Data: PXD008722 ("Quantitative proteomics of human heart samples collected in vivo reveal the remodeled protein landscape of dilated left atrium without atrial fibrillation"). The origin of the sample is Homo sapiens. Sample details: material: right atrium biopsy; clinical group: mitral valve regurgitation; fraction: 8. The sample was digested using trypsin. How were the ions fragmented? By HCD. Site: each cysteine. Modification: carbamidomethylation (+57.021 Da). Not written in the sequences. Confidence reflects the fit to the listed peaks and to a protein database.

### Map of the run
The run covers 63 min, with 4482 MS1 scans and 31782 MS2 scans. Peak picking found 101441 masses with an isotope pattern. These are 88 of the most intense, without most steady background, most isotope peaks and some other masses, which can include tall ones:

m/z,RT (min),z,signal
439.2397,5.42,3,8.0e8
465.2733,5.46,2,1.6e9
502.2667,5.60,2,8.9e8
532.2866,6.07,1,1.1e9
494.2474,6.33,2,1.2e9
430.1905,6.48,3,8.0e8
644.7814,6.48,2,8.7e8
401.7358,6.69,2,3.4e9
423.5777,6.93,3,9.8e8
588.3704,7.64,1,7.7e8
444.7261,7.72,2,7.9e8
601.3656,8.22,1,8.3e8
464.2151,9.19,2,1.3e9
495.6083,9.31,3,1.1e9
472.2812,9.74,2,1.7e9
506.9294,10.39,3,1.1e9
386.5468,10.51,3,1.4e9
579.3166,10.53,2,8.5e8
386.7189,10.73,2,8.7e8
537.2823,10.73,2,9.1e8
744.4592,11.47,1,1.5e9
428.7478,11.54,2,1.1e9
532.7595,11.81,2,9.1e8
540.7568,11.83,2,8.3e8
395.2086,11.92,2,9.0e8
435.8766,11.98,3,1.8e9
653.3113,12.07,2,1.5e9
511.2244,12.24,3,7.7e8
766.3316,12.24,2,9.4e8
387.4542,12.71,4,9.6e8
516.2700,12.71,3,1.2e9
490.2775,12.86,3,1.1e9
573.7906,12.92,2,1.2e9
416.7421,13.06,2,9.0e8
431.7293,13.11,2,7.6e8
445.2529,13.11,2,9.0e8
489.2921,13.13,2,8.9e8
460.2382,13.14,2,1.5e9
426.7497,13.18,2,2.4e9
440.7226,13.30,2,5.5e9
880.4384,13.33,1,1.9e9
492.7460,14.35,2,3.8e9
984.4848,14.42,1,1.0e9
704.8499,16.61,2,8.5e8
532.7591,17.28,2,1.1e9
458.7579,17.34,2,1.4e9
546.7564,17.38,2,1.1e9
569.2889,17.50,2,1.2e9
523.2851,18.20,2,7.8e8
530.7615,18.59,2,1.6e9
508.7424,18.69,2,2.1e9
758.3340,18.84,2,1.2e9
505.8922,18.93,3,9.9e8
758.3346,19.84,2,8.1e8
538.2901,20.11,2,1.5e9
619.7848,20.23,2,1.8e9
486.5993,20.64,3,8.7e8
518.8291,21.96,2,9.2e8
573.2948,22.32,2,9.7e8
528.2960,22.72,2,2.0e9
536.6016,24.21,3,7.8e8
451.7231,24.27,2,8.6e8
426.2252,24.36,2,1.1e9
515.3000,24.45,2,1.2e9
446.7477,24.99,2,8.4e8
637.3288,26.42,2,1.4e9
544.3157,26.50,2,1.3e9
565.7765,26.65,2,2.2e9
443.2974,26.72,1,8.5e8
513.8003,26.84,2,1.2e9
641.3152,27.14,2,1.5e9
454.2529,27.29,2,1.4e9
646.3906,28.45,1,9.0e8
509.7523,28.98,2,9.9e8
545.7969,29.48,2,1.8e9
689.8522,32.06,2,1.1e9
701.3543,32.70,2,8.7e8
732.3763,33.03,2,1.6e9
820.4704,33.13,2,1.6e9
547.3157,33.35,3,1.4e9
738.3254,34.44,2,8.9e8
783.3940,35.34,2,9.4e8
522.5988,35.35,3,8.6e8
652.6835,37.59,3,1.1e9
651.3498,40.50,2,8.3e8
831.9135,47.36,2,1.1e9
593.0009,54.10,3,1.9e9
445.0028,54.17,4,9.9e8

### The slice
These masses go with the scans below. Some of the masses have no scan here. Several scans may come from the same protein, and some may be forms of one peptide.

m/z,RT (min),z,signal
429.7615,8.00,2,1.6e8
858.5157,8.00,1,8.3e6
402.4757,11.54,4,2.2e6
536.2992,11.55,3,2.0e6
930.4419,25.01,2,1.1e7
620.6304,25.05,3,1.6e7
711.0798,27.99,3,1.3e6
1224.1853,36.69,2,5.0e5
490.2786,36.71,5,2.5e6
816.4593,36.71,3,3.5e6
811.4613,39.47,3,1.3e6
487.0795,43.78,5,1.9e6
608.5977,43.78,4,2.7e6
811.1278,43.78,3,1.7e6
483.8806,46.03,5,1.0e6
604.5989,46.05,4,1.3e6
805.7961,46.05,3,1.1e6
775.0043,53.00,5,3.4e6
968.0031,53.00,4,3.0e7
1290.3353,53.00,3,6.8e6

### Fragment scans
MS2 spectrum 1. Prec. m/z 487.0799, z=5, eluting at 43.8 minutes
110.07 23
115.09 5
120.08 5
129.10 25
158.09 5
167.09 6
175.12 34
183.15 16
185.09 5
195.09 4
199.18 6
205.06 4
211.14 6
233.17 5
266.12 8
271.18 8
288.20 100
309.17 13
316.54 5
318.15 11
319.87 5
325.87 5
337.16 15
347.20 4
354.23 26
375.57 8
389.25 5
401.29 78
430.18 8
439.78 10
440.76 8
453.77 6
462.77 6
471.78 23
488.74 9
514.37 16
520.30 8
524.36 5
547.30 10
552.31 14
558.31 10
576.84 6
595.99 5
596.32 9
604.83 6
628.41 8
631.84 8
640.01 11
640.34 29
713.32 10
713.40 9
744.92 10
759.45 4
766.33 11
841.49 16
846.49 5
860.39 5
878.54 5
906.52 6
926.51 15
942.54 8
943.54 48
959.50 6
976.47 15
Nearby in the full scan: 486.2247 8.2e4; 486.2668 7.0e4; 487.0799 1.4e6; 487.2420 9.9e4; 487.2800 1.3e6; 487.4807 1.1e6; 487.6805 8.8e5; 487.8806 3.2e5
Fragment annotation: imm(H) (110.07), y1-NH3 (158.09), GH-CO internal (167.09), y1 (175.12), PL-CO internal (183.15), PS internal (185.09), GH internal (195.09), b2 (205.06), PL internal (211.14), AGH internal (266.12), y2-NH3 (271.18), y2 (288.20), b3 (318.15), AAGH internal (337.16), b10(3+) (347.20), y3 (401.29), PSMN internal (430.18), b9-H2O(2+) (462.77), b9(2+) (471.78), y4 (514.37), b10(2+) (520.30), PIAAGH internal (547.30), b17(3+) (558.31), b11(2+) (576.84), y11-NH3(2+) (596.32), y11(2+) (604.83), y5 (628.41), y12-NH3(2+) (631.84), b19(3+) (640.01), y12(2+) (640.34), b7 (713.40), b15(2+) (744.92), y6 (759.45), b8 (841.49), y7 (846.49), b9-CH4SO (878.54), y8-NH3 (926.51), b9 (942.54), y8 (943.54), b19(2+) (959.50)
Proposed sequence: M[+15.9949]GLKGPLKTPIAAGHPSMNLLLR - 99%

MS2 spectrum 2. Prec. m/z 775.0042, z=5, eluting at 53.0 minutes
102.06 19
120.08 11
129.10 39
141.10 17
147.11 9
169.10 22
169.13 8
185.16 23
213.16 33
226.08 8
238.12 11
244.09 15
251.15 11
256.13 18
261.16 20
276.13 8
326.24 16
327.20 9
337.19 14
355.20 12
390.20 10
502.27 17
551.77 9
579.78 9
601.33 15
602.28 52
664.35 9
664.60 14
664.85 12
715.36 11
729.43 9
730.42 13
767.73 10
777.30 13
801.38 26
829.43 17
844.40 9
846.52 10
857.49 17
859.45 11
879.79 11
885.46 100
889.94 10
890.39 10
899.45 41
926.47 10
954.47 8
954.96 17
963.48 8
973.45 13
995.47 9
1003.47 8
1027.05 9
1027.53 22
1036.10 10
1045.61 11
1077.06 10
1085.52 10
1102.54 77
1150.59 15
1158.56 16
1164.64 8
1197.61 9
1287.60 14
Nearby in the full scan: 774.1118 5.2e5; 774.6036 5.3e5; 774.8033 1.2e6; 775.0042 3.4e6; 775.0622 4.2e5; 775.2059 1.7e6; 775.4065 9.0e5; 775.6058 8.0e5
Fragment annotation: imm(E) (102.06), imm(F) (120.08), y1-H2O (129.10), PA-CO internal (141.10), y1 (147.11), PA internal (169.10), a2 (185.16), b2 (213.16), EN-H2O internal (226.08), PAS-H2O internal (238.12), EN internal (244.09), PAS internal (256.13), y2 (261.16), FQ internal (276.13), b3 (326.24), PASV internal (355.20), y3 (390.20), PASVF internal (502.27), y10(2+) (579.78), y5 (602.28), y6 (715.36), b6 (730.42), y15(2+) (801.38), y23(3+) (829.43), y7 (844.40), b7 (859.45), y25(3+) (885.46), y17(2+) (899.45), y18-H2O(2+) (954.47), y18-NH3(2+) (954.96), y18(2+) (963.48), y8 (973.45), y19(2+) (1027.53), y20(2+) (1077.06), b9-NH3 (1085.52), b9 (1102.54), y21(2+) (1150.59), y10 (1158.56), b10-H2O (1197.61), y11 (1287.60)
Proposed sequence: VLIFQEENEIPASVFVKQPVSGAVEGKEELPDENK picked at isotope +2 - 99%

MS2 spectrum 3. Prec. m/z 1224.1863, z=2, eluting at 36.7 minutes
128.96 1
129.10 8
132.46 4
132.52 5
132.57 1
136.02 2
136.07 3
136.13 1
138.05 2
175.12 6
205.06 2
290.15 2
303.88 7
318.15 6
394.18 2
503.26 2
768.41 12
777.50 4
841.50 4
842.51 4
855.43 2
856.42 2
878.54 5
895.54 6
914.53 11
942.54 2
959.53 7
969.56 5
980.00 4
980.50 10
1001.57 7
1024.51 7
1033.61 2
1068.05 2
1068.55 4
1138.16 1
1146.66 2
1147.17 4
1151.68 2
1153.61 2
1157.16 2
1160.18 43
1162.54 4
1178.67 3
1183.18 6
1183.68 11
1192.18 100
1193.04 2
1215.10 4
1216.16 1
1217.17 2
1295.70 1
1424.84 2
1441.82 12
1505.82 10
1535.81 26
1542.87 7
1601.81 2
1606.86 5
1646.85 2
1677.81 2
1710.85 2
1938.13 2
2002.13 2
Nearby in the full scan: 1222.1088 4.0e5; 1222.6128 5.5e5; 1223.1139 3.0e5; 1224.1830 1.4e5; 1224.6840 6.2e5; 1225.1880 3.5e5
Compared with scan 1, this peptide measures about 15.99 Da heavier. Shared peaks include that scan's b2, b3, b8, b9 and y1. Shifted by that mass: scan 1's y8 to 959.53.
Fragment annotation: y1 (175.12), b2 (205.06), a3 (290.15), b3 (318.15), b5 (503.26), b8-CH4SO (777.50), b8 (841.50), b9-CH4SO (878.54), y8-CH4SO (895.54), b9 (942.54), y8 (959.53), y19-CH4SO(2+) (969.56), y19(2+) (1001.57), y10 (1153.61), precursor-CH4SO(2+) (1192.18), y12 (1295.70), b15-CH4SO (1424.84), y14-CH4SO (1441.82), y14 (1505.82), y15-CH4SO (1542.87), y15 (1606.86), y19-CH4SO (1938.13), y19 (2002.13)
Proposed sequence: M[+15.9949]GLKGPLKTPIAAGHPSM[+15.9949]NLLLR - 90%

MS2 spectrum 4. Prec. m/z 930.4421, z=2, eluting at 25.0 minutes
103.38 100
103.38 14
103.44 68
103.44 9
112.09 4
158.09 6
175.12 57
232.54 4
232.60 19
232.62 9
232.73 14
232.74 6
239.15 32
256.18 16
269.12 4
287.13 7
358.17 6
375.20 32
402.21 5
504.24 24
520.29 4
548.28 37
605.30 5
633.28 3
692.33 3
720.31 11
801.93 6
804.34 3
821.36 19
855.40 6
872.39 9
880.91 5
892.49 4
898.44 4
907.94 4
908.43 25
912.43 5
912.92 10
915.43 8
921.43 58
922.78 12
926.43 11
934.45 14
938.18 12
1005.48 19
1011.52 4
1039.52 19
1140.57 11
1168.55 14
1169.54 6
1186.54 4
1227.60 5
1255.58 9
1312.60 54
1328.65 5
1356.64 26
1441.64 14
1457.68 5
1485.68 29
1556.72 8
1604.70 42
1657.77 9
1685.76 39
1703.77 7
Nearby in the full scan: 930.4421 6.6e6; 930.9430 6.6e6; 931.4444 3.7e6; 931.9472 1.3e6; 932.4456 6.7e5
Fragment annotation: imm(R-NH3) (112.09), y1-NH3 (158.09), y1 (175.12), b2-NH3 (239.15), b2 (256.18), y2-NH3 (287.13), y3-NH3 (358.17), y3 (375.20), b3-NH3 (402.21), y4 (504.24), a4 (520.29), b4 (548.28), b5 (605.30), y5 (633.28), b6 (692.33), y6 (720.31), y7-NH3 (804.34), y7 (821.36), b7 (855.40), y15-NH3(2+) (872.39), y15(2+) (880.91), a8 (898.44), b8-H2O (908.43), precursor-H2O(2+) (921.43), b8 (926.43), y8 (934.45), y9 (1005.48), a9 (1011.52), b9 (1039.52), b10 (1140.57), y10 (1168.55), b11 (1227.60), y11 (1255.58), y12 (1312.60), a12 (1328.65), b12 (1356.64), y13 (1441.64), a13 (1457.68), b13 (1485.68), b14 (1556.72), y14 (1604.70), a15 (1657.77), b15 (1685.76)
Proposed sequence: VRYEGSYALTSEEAER - 99%

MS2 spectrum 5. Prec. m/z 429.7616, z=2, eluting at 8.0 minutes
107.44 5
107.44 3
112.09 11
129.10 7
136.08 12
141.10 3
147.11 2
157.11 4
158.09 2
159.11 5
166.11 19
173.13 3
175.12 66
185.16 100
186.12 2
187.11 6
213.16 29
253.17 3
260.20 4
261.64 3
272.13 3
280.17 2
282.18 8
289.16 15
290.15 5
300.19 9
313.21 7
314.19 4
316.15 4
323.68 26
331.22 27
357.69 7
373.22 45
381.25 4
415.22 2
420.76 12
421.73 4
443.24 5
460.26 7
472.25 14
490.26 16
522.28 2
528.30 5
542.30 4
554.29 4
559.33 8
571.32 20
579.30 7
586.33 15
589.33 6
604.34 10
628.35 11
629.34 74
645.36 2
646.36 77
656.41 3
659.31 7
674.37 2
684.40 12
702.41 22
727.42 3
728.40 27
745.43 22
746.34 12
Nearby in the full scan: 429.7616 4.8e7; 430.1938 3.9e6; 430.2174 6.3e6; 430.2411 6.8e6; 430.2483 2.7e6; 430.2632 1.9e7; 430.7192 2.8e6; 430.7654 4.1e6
Fragment annotation: imm(R-NH3) (112.09), y1-H2O (157.11), y1-NH3 (158.09), VS-CO internal (159.11), y1 (175.12), a2 (185.16), VS internal (187.11), b2 (213.16), y4(2+) (280.17), b3-H2O (282.18), b3 (300.19), y2-H2O (313.21), y2-NH3 (314.19), SVE internal (316.15), y5(2+) (323.68), y2 (331.22), y6(2+) (373.22), b4-H2O (381.25), VSVE internal (415.22), precursor-H2O(2+) (420.76), y3-NH3 (443.24), y3 (460.26), SVER internal (472.25), b5 (528.30), y4-NH3 (542.30), y4 (559.33), y5-H2O (628.35), y5-NH3 (629.34), y5 (646.36), a6 (656.41), b6 (684.40), y6-H2O (727.42), y6-NH3 (728.40), y6 (745.43)
Proposed sequence: IVSVERR - 99%

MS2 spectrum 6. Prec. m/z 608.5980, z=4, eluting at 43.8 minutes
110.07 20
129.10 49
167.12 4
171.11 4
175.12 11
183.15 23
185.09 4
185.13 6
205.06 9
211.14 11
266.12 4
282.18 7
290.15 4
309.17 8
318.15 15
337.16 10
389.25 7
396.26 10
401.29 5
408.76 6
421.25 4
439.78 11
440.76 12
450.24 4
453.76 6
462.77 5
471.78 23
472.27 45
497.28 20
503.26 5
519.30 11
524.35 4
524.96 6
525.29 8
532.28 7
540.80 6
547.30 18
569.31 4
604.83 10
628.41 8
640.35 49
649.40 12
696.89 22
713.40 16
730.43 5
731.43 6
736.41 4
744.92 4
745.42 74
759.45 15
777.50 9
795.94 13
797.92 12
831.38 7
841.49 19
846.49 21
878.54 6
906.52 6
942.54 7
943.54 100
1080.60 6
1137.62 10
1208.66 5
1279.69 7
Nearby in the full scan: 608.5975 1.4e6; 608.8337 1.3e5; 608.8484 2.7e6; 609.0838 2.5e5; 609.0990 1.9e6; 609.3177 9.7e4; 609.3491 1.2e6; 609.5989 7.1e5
Same neutral mass as scan 1, at another charge and at about the same time. Recurring here: that scan's y1, y3, y5, y6, y7, y8, y11(2+) and y12(2+).
Fragment annotation: imm(H) (110.07), GL internal (171.11), y1 (175.12), PL-CO internal (183.15), PS internal (185.09), IA internal (185.13), b2 (205.06), PL internal (211.14), AGH internal (266.12), PIA internal (282.18), a3 (290.15), b3 (318.15), AAGH internal (337.16), LKGP internal (396.26), y3 (401.29), b8(2+) (421.25), b9-H2O(2+) (462.77), b9(2+) (471.78), y8(2+) (472.27), y14(3+) (497.28), b5 (503.26), y9-NH3(2+) (532.28), y9(2+) (540.80), PIAAGH internal (547.30), y10(2+) (569.31), y11(2+) (604.83), y5 (628.41), y12(2+) (640.35), b7-CH4SO (649.40), y13(2+) (696.89), b7 (713.40), b15-NH3(2+) (736.41), b15(2+) (744.92), y14(2+) (745.42), y6 (759.45), b8-CH4SO (777.50), y15(2+) (795.94), b8 (841.49), y7 (846.49), b9-CH4SO (878.54), b9 (942.54), y8 (943.54), y9 (1080.60), y10 (1137.62), y11 (1208.66), y12 (1279.69)
Proposed sequence: M[+15.9949]GLKGPLKTPIAAGHPSMNLLLR - 99%

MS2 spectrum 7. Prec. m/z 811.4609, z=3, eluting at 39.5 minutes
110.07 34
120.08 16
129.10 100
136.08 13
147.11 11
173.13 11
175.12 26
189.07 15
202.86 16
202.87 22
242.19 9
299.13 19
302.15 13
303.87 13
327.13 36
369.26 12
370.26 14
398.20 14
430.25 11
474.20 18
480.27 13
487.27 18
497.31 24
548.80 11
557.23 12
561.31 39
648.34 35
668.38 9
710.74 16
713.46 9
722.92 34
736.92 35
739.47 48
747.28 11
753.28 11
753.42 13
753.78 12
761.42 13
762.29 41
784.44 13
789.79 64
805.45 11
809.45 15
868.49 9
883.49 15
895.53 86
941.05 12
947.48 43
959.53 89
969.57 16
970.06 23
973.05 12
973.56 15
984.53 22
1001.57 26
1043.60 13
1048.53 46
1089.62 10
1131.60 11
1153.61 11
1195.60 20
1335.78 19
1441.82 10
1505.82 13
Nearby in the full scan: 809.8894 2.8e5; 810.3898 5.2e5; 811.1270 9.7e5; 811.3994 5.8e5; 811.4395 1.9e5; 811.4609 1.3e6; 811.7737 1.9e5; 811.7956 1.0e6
Fragment annotation: imm(H) (110.07), y1 (175.12), b2 (189.07), b3 (302.15), b4 (430.25), y8(2+) (480.27), b5 (487.27), y9(2+) (548.80), y20(3+) (710.74), b15(2+) (736.92), y14(2+) (753.42), precursor-CH4SO(3+) (789.79), precursor-NH3(3+) (805.45), y8-CH4SO (895.53), y18-CH4SO(2+) (941.05), y8 (959.53), y19-CH4SO(2+) (969.57), y19-CH4SO(2+) iso1 (970.06), y18(2+) (973.05), y18(2+) iso1 (973.56), y19(2+) (1001.57), y10-CH4SO (1089.62), y10 (1153.61), b14 (1335.78), y14-CH4SO (1441.82), y14 (1505.82)
Proposed sequence: MGLKGPLKTPIAAGHPSM[+15.9949]NLLLR picked at isotope +1 - 85%; or anything else - 15%

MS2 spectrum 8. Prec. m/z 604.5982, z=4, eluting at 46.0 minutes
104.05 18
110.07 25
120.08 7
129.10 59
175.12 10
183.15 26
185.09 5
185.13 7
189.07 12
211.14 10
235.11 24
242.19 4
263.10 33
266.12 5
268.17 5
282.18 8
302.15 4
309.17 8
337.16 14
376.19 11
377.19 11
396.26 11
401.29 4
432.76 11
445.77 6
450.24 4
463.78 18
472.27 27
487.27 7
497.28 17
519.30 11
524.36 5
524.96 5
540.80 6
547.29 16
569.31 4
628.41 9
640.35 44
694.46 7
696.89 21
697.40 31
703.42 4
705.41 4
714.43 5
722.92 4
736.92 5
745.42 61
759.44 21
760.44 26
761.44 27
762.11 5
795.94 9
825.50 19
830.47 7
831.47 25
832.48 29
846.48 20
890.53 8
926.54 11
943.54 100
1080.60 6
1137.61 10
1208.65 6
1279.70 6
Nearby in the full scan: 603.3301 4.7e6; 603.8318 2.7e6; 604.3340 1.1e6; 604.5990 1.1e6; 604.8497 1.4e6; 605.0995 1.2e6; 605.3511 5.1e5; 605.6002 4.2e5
Against scan 6, the neutral mass is about 16.00 Da lighter. The peaks in common include that scan's y10(2+), y11, y12, y12(2+), y13(2+), y14(2+), y14(3+) and y15(2+). Moved by the same mass: that scan's b2 to 189.07, b3 to 302.15, b5 to 487.27, b7 to 697.40, b8 to 825.50.
Fragment annotation: imm(M) (104.05), imm(H) (110.07), y1 (175.12), PL-CO internal (183.15), PS internal (185.09), IA internal (185.13), b2 (189.07), PL internal (211.14), LK internal (242.19), AGH internal (266.12), GPL internal (268.17), PIA internal (282.18), b3 (302.15), AAGH internal (337.16), LKGP internal (396.26), y3 (401.29), b9(2+) (463.78), y8(2+) (472.27), b5 (487.27), y14(3+) (497.28), y9(2+) (540.80), PIAAGH internal (547.29), y10(2+) (569.31), y5 (628.41), y12(2+) (640.35), y13(2+) (696.89), b7 (697.40), y20(3+) (705.41), b15(2+) (736.92), y14(2+) (745.42), y22(3+) (762.11), y15(2+) (795.94), b8 (825.50), y7 (846.48), b9 (926.54), y8 (943.54), y9 (1080.60), y10 (1137.61), y11 (1208.65), y12 (1279.70)
Proposed sequence: MGLKGPLKTPIAAGHPSMNLLLR - 99%

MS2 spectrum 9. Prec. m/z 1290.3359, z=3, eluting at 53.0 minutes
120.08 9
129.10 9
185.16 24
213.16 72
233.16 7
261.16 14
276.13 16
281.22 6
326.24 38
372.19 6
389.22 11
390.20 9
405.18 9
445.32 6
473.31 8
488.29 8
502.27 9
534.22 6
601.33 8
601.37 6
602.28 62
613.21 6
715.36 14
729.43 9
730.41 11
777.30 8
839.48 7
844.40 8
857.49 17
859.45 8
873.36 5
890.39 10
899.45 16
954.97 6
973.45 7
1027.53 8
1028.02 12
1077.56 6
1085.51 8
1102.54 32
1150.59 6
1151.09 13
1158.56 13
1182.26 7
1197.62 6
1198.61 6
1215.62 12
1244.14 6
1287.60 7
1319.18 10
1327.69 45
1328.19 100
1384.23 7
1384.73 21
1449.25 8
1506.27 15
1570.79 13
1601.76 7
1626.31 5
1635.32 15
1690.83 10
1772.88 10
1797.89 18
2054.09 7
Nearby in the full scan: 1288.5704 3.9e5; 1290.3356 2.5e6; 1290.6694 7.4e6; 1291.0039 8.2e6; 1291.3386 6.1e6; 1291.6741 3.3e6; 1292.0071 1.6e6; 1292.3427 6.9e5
Fragment annotation: imm(F) (120.08), y1-H2O (129.10), a2 (185.16), b2 (213.16), y2 (261.16), FQ internal (276.13), b3 (326.24), y3-H2O (372.19), IFQ internal (389.22), y3 (390.20), FQE internal (405.18), a4 (445.32), b4 (473.31), PASVF internal (502.27), FQEE internal (534.22), PASVFV internal (601.33), b5 (601.37), y5 (602.28), y6 (715.36), b6 (730.41), y7 (844.40), b7 (859.45), y17(2+) (899.45), y18-NH3(2+) (954.97), y8 (973.45), y19(2+) (1027.53), y19(2+) iso1 (1028.02), b9-NH3 (1085.51), b9 (1102.54), y21(2+) (1150.59), y21(2+) iso1 (1151.09), y10 (1158.56), b10-H2O (1197.62), b10-NH3 (1198.61), b10 (1215.62), y11 (1287.60), y25-NH3(2+) (1319.18), y25(2+) (1327.69), y25(2+) iso1 (1328.19), y26(2+) (1384.23), b26(2+) (1384.73), y15 (1601.76), y30-NH3(2+) (1626.31), y17 (1797.89), b18-H2O (2054.09)
Proposed sequence: VLIFQEENEIPASVFVKQPVSGAVEGKEELPDENK - 99%

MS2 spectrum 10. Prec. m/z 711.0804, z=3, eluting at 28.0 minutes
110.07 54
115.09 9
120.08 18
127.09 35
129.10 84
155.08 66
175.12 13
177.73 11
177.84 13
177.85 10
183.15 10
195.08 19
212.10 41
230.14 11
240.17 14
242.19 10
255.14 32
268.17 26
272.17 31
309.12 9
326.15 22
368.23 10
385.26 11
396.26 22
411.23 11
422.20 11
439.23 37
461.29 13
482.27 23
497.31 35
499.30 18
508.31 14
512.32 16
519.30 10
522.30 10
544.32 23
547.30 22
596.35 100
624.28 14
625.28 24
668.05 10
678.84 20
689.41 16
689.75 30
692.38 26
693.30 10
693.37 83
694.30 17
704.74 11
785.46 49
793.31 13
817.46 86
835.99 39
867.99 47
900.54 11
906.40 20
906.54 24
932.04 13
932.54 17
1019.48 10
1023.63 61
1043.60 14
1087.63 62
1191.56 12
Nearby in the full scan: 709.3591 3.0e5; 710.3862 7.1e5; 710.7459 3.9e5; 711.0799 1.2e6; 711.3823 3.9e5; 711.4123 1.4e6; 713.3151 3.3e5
Fragment annotation: imm(H) (110.07), a2 (127.09), y1-H2O (129.10), b2 (155.08), a3 (240.17), b3 (268.17), b4 (396.26), b5 (497.31), y9-CH4SO(2+) (512.32), b11(2+) (522.30), y9(2+) (544.32), PIAAGH internal (547.30), precursor-CH4SO(3+) (689.41), precursor-CH4SO(3+) iso1 (689.75), precursor-H2O(3+) (704.74), y15-CH4SO(2+) (785.46), y15(2+) (817.46), y16-CH4SO(2+) (835.99), y16(2+) (867.99), b10 (906.54), y17(2+) (932.04), y17(2+) iso1 (932.54), y9-CH4SO (1023.63), b11 (1043.60), y9 (1087.63)
Proposed sequence: GPLKTPIAAGHPSM[+15.9949]NLLLRK picked at isotope +1 - 85%; or anything else - 15%

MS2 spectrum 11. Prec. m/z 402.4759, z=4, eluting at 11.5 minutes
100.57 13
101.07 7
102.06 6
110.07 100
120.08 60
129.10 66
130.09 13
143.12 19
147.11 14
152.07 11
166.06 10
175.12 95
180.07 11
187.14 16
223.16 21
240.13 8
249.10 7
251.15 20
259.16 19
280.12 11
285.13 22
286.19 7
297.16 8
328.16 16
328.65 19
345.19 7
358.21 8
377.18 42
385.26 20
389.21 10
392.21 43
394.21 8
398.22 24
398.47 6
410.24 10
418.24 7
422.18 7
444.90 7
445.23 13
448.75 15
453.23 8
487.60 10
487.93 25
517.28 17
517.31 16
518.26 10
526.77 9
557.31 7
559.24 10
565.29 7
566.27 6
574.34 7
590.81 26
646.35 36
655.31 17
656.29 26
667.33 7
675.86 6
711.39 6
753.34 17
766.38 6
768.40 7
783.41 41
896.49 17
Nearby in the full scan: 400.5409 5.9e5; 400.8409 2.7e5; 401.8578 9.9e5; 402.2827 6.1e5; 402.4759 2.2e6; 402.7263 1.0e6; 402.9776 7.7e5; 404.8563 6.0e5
Fragment annotation: imm(Q) (101.07), imm(E) (102.06), imm(H) (110.07), b2-H2O(2+) (120.08), y1-H2O (129.10), y1-NH3 (130.09), y1 (147.11), HI-CO internal (223.16), b2-NH3 (240.13), HI internal (251.15), y4(2+) (259.16), FH internal (285.13), a3 (286.19), b3-NH3 (297.16), y8(3+) (345.19), y6(2+) (392.21), y9(3+) (394.21), precursor-NH3(4+) (398.22), precursor-NH3(4+) iso1 (398.47), b4-NH3 (410.24), y3 (418.24), y7(2+) (448.75), b12(3+) (487.60), y8(2+) (517.28), y4 (517.31), b5-NH3 (557.31), b5 (574.34), y9(2+) (590.81), y5 (646.35), y11(2+) (675.86), b6 (711.39), y6-NH3 (766.38), y6 (783.41), y7 (896.49)
Proposed sequence: KQGIFHIHEVRDK - 99%

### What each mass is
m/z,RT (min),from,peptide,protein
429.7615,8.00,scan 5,IVSVERR,CAVIN2
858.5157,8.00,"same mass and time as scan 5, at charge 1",IVSVERR,CAVIN2
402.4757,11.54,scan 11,KQGIFHIHEVRDK,ACOT9
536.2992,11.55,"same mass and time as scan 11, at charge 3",KQGIFHIHEVRDK,ACOT9
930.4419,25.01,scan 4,VRYEGSYALTSEEAER,CAVIN2
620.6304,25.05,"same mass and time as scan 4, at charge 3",VRYEGSYALTSEEAER,CAVIN2
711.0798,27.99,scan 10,GPLKTPIAAGHPSM[+15.9949]NLLLRK picked at isotope +1,IDH3A
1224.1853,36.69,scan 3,M[+15.9949]GLKGPLKTPIAAGHPSM[+15.9949]NLLLR,IDH3A
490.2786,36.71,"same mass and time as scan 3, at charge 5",M[+15.9949]GLKGPLKTPIAAGHPSM[+15.9949]NLLLR,IDH3A
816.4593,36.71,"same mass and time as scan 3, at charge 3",M[+15.9949]GLKGPLKTPIAAGHPSM[+15.9949]NLLLR,IDH3A
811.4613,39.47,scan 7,MGLKGPLKTPIAAGHPSM[+15.9949]NLLLR picked at isotope +1,IDH3A
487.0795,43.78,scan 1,M[+15.9949]GLKGPLKTPIAAGHPSMNLLLR,IDH3A
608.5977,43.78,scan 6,M[+15.9949]GLKGPLKTPIAAGHPSMNLLLR,IDH3A
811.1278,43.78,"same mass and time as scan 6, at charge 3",M[+15.9949]GLKGPLKTPIAAGHPSMNLLLR,IDH3A
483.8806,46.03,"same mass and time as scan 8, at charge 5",MGLKGPLKTPIAAGHPSMNLLLR,IDH3A
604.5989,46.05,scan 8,MGLKGPLKTPIAAGHPSMNLLLR,IDH3A
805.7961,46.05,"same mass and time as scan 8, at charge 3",MGLKGPLKTPIAAGHPSMNLLLR,IDH3A
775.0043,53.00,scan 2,VLIFQEENEIPASVFVKQPVSGAVEGKEELPDENK picked at isotope +2,CAVIN2
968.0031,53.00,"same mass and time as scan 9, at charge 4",VLIFQEENEIPASVFVKQPVSGAVEGKEELPDENK,CAVIN2
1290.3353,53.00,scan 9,VLIFQEENEIPASVFVKQPVSGAVEGKEELPDENK,CAVIN2

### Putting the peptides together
- Scans 1, 3, 6, 7, 8 and 10: 2 peptides of Isocitrate dehydrogenase [NAD] subunit alpha, mitochondrial (IDH3A, P50213). These scans cover residues 93-116 of its 366 residues.
- Scans 2, 4, 5 and 9: 3 peptides of Caveolae-associated protein 2 (CAVIN2, O95810). These scans cover residues 157-191, 262-268 and 393-408 of its 425 residues.